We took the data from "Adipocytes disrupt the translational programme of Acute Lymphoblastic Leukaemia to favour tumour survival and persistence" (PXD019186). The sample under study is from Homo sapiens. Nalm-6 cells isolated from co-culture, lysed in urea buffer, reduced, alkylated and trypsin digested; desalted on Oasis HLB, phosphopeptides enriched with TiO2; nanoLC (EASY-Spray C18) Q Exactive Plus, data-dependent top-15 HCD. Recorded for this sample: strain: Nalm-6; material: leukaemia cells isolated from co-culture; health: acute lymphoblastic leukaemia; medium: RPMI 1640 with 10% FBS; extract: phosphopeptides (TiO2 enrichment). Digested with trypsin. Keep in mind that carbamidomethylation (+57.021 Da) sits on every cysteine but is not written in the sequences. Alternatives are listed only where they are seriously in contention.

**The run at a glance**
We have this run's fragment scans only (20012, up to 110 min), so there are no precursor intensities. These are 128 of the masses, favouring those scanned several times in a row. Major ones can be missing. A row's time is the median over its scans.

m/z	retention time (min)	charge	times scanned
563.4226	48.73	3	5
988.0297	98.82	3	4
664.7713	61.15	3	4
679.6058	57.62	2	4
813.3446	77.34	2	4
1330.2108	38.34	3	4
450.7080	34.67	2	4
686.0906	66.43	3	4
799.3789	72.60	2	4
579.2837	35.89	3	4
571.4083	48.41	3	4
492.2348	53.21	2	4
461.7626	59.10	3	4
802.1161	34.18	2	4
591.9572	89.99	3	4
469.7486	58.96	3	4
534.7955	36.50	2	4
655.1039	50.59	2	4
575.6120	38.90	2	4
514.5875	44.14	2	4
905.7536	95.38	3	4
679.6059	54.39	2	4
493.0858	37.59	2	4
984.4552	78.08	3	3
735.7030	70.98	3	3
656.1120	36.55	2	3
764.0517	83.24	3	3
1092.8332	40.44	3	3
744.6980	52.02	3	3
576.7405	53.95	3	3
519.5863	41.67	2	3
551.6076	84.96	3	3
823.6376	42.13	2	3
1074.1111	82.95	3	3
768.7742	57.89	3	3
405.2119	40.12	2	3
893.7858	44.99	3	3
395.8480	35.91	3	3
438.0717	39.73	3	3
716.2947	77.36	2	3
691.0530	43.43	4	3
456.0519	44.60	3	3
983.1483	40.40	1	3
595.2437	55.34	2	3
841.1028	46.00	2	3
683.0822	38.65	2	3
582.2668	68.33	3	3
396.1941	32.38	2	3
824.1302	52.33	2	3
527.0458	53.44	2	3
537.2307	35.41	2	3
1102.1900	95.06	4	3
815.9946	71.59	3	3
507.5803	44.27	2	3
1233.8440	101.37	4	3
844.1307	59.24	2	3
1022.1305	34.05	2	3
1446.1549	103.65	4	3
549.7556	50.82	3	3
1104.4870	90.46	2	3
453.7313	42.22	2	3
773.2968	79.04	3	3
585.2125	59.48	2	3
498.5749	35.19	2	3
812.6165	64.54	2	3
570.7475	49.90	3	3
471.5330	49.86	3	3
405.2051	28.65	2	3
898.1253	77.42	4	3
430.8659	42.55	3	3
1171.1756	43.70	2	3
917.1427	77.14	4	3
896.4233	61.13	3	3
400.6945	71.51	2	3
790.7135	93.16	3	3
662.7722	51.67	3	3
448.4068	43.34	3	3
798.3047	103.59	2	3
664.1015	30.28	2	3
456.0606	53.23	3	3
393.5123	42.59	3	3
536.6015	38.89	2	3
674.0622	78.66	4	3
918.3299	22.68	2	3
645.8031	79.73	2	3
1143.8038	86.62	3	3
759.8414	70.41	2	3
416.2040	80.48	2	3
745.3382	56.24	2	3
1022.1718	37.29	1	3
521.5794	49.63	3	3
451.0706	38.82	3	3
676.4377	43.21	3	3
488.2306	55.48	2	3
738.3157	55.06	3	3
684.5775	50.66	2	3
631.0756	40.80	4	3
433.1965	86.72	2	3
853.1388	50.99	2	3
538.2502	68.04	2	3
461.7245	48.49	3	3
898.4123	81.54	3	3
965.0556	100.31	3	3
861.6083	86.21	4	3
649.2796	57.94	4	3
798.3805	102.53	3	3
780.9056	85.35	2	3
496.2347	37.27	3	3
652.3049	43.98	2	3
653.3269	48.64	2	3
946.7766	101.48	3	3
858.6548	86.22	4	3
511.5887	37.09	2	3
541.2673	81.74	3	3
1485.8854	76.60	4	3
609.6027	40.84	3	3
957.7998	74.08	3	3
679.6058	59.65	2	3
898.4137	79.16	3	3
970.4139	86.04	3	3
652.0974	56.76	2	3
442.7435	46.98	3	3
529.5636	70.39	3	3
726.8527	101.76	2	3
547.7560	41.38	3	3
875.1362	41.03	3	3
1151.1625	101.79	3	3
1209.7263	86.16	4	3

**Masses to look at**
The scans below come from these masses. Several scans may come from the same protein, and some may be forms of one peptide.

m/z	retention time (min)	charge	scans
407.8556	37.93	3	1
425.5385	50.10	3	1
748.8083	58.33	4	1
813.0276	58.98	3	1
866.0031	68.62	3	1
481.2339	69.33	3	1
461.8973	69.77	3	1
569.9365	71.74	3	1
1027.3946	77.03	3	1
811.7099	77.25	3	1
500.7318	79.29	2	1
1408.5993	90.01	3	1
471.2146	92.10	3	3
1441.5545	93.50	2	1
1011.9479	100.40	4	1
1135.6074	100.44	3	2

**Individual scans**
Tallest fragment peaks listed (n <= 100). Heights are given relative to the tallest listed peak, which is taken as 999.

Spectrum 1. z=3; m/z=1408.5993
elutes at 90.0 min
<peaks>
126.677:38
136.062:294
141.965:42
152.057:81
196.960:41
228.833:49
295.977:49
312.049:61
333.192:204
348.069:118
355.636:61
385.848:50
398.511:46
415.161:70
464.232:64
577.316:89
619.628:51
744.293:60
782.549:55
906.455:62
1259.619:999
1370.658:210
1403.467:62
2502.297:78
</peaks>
Possible sequences:
1) YGTELNQGDMKPPSYDS(ph)DEGNETEVQPQQNSQLMWK - 0.15
2) YGTELNQGDMKPPS(ph)YDSDEGNETEVQPQQNSQLMWK - 0.15
3) YGTELNQGDMKPPSYDSDEGNET(ph)EVQPQQNSQLMWK - 0.10
4) YGT(ph)ELNQGDMKPPSYDSDEGNETEVQPQQNSQLMWK - 0.10
From: Striatin (STRN, O43815), if the peptide is right
Fragment annotation for the first candidate:
y(10)	1259.619
y(11)-NH3	1370.658
y(2)	333.192
y(4)	577.316
y(3)	464.232
y(7)	906.455

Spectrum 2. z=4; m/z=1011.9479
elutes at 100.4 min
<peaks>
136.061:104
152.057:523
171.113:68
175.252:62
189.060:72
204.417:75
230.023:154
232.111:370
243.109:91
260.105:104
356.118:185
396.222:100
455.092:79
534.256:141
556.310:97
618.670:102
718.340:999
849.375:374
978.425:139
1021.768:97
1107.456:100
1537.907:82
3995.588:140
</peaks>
Possible sequences:
1) NQMGDSNISS(ph)PGLQPSTQLSNLGSTETLEEMPSGSQDK - 0.25
2) NQMGDSNIS(ph)SPGLQPSTQLSNLGSTETLEEMPSGSQDK - 0.05
3) NQMGDS(ph)NISSPGLQPSTQLSNLGSTETLEEMPSGSQDK - 0.05
From: mRNA-decapping enzyme 1A (DCP1A, Q9NPI6), if the peptide is right
Fragment annotation for the first candidate:
y(7)	718.340
y(8)	849.375
QM-CO internal	232.111
y(5)	534.256
y(9)	978.425
QM internal	260.105
y(10)	1107.456
b(2)	243.109
GL internal	171.113

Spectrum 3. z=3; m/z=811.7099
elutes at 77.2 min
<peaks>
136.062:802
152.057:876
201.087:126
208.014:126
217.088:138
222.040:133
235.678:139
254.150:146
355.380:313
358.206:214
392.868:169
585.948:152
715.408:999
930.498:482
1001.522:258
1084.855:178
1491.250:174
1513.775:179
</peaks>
Possible sequences:
1) AESSSSISSSASLS(ph)AANTPTVGVSR - 0.10
2) AESSSSISSSAS(ph)LSAANTPTVGVSR - 0.10
3) AES(ph)SSSISSSASLSAANTPTVGVSR - 0.05
4) AESSS(ph)SISSSASLSAANTPTVGVSR - 0.05
From: F-BAR domain only protein 2 (FCHO2, Q0JRZ9), if the peptide is right
Fragment annotation for the first candidate:
y(7)	715.408
y(9)	930.498
y(10)	1001.522
y(7)++	358.206
b(2)	201.087

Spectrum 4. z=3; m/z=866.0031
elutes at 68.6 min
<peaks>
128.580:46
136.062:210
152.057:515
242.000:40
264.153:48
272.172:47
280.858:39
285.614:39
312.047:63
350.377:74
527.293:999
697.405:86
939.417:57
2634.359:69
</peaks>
Possible sequences:
1) KSNCLGTDEDSQDS(ph)S(ph)DGIPSAPR - 0.10
2) KSNCLGTDEDS(ph)QDS(ph)SDGIPSAPR - 0.10
3) KS(ph)NCLGTDEDSQDS(ph)SDGIPSAPR - 0.05
4) KS(ph)NCLGTDEDS(ph)QDSSDGIPSAPR - 0.05
From: Histone acetyltransferase KAT5 (KAT5, Q92993), if the peptide is right
Fragment annotation for the first candidate:
y(5)	527.293
y(7)	697.405
y(5)++	264.153
y(2)	272.172

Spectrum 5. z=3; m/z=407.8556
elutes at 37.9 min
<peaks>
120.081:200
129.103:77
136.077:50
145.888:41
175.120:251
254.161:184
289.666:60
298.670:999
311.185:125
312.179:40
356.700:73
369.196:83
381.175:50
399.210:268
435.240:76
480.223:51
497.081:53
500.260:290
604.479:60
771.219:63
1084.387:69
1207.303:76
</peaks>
Possible sequences:
1) RPGFS(ph)PTSHR - 0.98
From: General transcription factor 3C polypeptide 2 (GTF3C2, Q8WUA4)
Fragment annotation:
y(4)	500.260
y(3)	399.210
y(1)	175.120
imm. F	120.081
b(2)	254.161
b(3)	311.185
y(2)	312.179

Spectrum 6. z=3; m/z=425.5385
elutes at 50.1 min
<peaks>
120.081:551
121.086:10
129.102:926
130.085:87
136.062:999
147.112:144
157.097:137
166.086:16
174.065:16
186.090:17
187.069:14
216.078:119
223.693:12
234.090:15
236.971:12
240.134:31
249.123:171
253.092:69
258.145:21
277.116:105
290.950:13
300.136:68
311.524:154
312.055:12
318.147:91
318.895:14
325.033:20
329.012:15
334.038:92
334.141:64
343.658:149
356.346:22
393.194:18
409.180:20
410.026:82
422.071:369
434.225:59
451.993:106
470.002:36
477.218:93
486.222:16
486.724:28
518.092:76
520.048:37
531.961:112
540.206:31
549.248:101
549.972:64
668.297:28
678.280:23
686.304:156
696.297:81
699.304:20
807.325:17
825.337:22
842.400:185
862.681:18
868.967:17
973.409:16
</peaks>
Possible sequences: none found

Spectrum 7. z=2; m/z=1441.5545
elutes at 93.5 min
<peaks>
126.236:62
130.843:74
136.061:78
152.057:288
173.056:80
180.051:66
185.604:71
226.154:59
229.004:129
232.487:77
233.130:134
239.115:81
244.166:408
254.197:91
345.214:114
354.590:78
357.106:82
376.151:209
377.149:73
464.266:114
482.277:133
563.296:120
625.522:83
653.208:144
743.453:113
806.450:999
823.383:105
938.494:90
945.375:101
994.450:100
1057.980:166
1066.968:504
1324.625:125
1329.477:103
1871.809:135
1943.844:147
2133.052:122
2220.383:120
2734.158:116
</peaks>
Possible sequences:
1) DGDSYDPYDFS(ph)DTEEEMPQVHTPK - 0.55
2) DGDSYDPYDFSDT(ph)EEEMPQVHTPK - 0.30
From: DNA replication licensing factor MCM3 (MCM3, P25205)
Fragment annotation for the first candidate:
y(7)	806.450
y(2)	244.166
YDP internal	376.151
b(6)	653.208
y(16)-H3PO4	1871.809
y(4)	482.277
y(11)	1324.625
PQVHT internal	563.296
y(3)	345.214
y(4)-H2O	464.266
b(4)-H2O	357.106
b(2)	173.056
y(2)-H2O	226.154

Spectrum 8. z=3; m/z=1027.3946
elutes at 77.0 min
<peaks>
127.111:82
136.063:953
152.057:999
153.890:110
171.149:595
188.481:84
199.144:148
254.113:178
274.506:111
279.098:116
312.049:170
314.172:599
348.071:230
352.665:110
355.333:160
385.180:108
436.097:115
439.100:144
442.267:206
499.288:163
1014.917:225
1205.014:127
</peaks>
Possible sequences:
1) VVDYSQFQES(ph)DDADEDYGRDS(ph)GPPTK - 0.10
2) VVDYSQFQES(ph)DDADEDY(ph)GRDSGPPTK - 0.10
3) VVDYSQFQESDDADEDY(ph)GRDS(ph)GPPTK - 0.10
4) VVDYS(ph)QFQES(ph)DDADEDYGRDSGPPTK - 0.05
From: Nuclear ubiquitous casein and cyclin-dependent kinase substrate 1 (NUCKS1, Q9H1E3), if the peptide is right
Fragment annotation for the first candidate:
b(3)	314.172
a(2)	171.149
y(4)	442.267
y(5)	499.288
b(2)	199.144

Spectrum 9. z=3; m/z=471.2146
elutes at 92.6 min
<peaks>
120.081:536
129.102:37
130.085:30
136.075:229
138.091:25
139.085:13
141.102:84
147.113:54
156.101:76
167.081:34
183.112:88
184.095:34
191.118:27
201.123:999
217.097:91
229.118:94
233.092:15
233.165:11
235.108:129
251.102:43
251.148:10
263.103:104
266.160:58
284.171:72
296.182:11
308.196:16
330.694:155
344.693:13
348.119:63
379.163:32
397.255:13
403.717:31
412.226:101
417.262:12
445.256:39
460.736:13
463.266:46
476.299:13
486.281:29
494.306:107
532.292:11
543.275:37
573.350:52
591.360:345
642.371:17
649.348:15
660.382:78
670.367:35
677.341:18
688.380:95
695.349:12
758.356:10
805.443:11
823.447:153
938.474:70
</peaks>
Possible sequences:
1) DLFDYS(ph)PPLHK - 0.99
From: Bcl-2-associated transcription factor 1 (BCLAF1, Q9NYF8)
Fragment annotation:
a(2)	201.123
imm. F	120.081
y(5)	591.360
imm. Y	136.075
y(6)-H3PO4++	330.694
y(7)-H3PO4	823.447
FD-CO internal	235.108
y(4)	494.306
FD internal	263.103
y(7)-H3PO4++	412.226
b(2)	229.118
y(6)-H3PO4	660.382
y(2)	284.171
y(8)-H3PO4	938.474
y(2)-H2O	266.160
y(1)	147.113
PPLH internal	445.256
y(1)-H2O	129.102
y(9)-H3PO4++	543.275
y(1)-NH3	130.085
PPL internal	308.196
y(4)-H2O	476.299
y(3)	397.255
y(5)++	296.182
y(6)	758.356
LH internal	251.148

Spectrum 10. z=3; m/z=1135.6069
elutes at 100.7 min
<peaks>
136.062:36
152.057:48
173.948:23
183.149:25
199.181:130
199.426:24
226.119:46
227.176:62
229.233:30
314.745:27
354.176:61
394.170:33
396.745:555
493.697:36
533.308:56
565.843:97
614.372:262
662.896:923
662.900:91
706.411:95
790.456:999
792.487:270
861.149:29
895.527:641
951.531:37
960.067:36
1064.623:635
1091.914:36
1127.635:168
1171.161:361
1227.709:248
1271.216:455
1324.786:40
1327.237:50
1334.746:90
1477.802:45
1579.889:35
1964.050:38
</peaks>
Possible sequences:
1) ILEGPQQSLSGS(ph)PLQPIPASPPPQIPPGLRPR - 0.85
From: DNA-directed RNA polymerase I subunit RPA34 (POLR1G, O15446)
Fragment annotation:
y(15)++	790.456
y(12)++	662.896
y(17)++	895.527
y(20)++	1064.623
y(7)++	396.745
y(25)-H3PO4++	1271.216
y(23)-H3PO4++	1171.161
y(7)	792.487
y(11)++	614.372
y(22)-H3PO4++	1127.635
a(2)	199.181
y(10)++	565.843
y(13)++	706.411
b(2)	227.176
PQQ internal	354.176
PPPQI internal	533.308
PQ internal	226.119
y(12)	1324.786

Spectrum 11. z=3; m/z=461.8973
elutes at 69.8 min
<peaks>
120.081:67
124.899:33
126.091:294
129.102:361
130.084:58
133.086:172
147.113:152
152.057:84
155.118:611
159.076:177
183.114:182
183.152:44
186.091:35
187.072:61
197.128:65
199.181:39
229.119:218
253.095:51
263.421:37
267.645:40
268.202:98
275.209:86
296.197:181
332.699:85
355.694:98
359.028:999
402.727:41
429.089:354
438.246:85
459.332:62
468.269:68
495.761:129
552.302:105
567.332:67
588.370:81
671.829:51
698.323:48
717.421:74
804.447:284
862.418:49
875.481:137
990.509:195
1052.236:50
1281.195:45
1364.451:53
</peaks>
Possible sequences:
1) S(ph)LLDASEEAIKK - 0.99
From: Vinculin (VCL, P18206)
Fragment annotation:
y(1)-H2O	129.102
y(7)	804.447
y(9)	990.509
b(2)-H3PO4	183.114
b(3)-H3PO4	296.197
y(1)	147.113
y(8)	875.481
y(9)++	495.761
y(10)++	552.302
y(2)	275.209
y(8)++	438.246
y(5)	588.370
y(6)	717.421
y(4)	459.332
y(1)-NH3	130.084
a(2)	253.095
y(7)++	402.727

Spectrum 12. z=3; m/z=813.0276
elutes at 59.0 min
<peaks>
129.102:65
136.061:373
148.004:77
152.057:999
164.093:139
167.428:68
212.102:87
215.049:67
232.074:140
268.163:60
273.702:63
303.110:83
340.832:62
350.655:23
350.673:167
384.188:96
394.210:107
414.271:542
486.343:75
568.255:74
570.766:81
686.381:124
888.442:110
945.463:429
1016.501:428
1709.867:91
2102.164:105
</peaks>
Possible sequences:
1) ACAS(ph)PSAQVEGSPVAGSDGSQPAVK - 0.45
2) ACASPSAQVEGS(ph)PVAGSDGSQPAVK - 0.35
3) ACASPS(ph)AQVEGSPVAGSDGSQPAVK - 0.10
From: Leucine-rich repeat and WD repeat-containing protein 1 (LRWD1, Q9UFC0)
Fragment annotation for the first candidate:
y(4)	414.271
y(10)	945.463
y(11)	1016.501
b(2)	232.074
y(7)	686.381
y(9)	888.442
PSAQ internal	384.188
b(3)	303.110
y(1)-H2O	129.102
PVA internal	268.163

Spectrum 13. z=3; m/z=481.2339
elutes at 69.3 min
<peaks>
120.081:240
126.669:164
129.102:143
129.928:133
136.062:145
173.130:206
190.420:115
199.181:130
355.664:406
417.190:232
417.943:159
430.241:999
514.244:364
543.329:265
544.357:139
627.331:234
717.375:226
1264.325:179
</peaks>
Possible sequences:
1) MREPLSSISS(ph)VR - 0.60
2) MREPLSSIS(ph)SVR - 0.25
From: Sphingosine 1-phosphate receptor 4 (S1PR4, O95977)
Fragment annotation for the first candidate:
y(4)-H3PO4	430.241
y(6)-H2O++	355.664
b(4)	514.244
y(5)-H3PO4	543.329
b(5)	627.331
b(3)	417.190
y(7)-H3PO4	717.375
b(2)-NH3++	136.062

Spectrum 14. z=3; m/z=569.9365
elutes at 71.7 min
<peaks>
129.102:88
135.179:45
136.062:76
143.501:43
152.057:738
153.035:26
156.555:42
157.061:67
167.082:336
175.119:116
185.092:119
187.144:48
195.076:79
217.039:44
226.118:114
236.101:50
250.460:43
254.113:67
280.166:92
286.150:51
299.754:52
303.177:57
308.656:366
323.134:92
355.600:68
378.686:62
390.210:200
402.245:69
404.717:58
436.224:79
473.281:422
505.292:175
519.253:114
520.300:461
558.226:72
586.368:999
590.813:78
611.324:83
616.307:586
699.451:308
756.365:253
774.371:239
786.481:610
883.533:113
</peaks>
Possible sequences:
1) ASSPS(ph)PLTIGTPESQR - 0.35
2) ASS(ph)PSPLTIGTPESQR - 0.25
3) ASSPSPLT(ph)IGTPESQR - 0.20
4) AS(ph)SPSPLTIGTPESQR - 0.10
From: mRNA-decapping enzyme 1A (DCP1A, Q9NPI6)
Fragment annotation for the first candidate:
y(5)	616.307
y(5)++	308.656
y(7)-H2O	756.365
y(7)	774.371
y(3)	390.210
y(1)	175.119
y(4)	519.253
y(7)-H2O++	378.686
y(2)	303.177
y(2)-NH3	286.150

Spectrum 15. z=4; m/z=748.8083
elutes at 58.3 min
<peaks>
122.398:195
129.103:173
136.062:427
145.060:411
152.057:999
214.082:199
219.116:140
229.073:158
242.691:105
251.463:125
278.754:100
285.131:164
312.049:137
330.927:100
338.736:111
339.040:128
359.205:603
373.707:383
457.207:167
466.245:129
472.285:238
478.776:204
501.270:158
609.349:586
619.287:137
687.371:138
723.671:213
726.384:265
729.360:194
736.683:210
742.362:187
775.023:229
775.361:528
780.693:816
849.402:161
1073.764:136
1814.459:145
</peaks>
Possible sequences:
1) SGS(ph)GSVGNGSSRYS(ph)PSQNS(ph)PIHHIPSR - 0.20
2) SGSGS(ph)VGNGSSRYS(ph)PSQNS(ph)PIHHIPSR - 0.15
3) SGSGSVGNGSS(ph)RYS(ph)PSQNS(ph)PIHHIPSR - 0.10
4) SGSGSVGNGS(ph)SRYS(ph)PSQNS(ph)PIHHIPSR - 0.10
From: Bcl-2-associated transcription factor 1 (BCLAF1, Q9NYF8), if the peptide is right
Fragment annotation for the first candidate:
y(3)	359.205
y(5)	609.349
y(13)++	775.361
b(2)	145.060
y(6)++	373.707
y(13)-H3PO4++	726.384
y(4)	472.285
y(8)++	478.776
b(3)-H3PO4	214.082
b(6)-H3PO4	457.207
y(10)++	619.287

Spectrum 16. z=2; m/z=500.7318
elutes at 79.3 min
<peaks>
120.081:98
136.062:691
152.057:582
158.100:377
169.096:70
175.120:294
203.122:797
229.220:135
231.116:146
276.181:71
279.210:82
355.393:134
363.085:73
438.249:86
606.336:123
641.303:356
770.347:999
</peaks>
Possible sequences:
1) MVEGFFDR - 0.80
From: Glutamate dehydrogenase 2, mitochondrial (GLUD2, P49448) (or a close relative), if the peptide is right
Fragment annotation:
y(6)	770.347
a(2)	203.122
y(5)	641.303
y(1)	175.120
b(2)	231.116
imm. F	120.081

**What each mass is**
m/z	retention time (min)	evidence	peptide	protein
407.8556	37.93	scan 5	RPGFS(ph)PTSHR	GTF3C2
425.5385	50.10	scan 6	not assigned	-
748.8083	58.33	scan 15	SGS(ph)GSVGNGSSRYS(ph)PSQNS(ph)PIHHIPSR (only a guess)	BCLAF1, if the peptide is right
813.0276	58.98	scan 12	ACAS(ph)PSAQVEGSPVAGSDGSQPAVK (site uncertain)	LRWD1
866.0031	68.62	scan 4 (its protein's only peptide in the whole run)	KSNCLGTDEDSQDS(ph)S(ph)DGIPSAPR (only a guess)	KAT5, if the peptide is right (rests on one peptide)
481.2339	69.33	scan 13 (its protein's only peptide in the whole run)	MREPLSSISS(ph)VR (site uncertain)	S1PR4 (rests on one peptide)
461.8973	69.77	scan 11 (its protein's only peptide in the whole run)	S(ph)LLDASEEAIKK	VCL (rests on one peptide)
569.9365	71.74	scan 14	ASSPS(ph)PLTIGTPESQR (site uncertain)	DCP1A
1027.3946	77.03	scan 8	VVDYSQFQES(ph)DDADEDYGRDS(ph)GPPTK (only a guess)	NUCKS1, if the peptide is right
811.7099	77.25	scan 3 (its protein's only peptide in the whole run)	AESSSSISSSASLS(ph)AANTPTVGVSR (only a guess)	FCHO2, if the peptide is right (rests on one peptide)
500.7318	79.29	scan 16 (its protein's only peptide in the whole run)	MVEGFFDR (uncertain)	GLUD2 (or a close relative), if the peptide is right (rests on one peptide)
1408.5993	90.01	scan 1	YGTELNQGDMKPPSYDS(ph)DEGNETEVQPQQNSQLMWK (only a guess)	STRN, if the peptide is right
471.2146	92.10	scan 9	DLFDYS(ph)PPLHK	BCLAF1
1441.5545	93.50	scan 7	DGDSYDPYDFS(ph)DTEEEMPQVHTPK (site uncertain)	MCM3
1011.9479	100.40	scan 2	NQMGDSNISS(ph)PGLQPSTQLSNLGSTETLEEMPSGSQDK (only a guess)	DCP1A, if the peptide is right
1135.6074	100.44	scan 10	ILEGPQQSLSGS(ph)PLQPIPASPPPQIPPGLRPR	POLR1G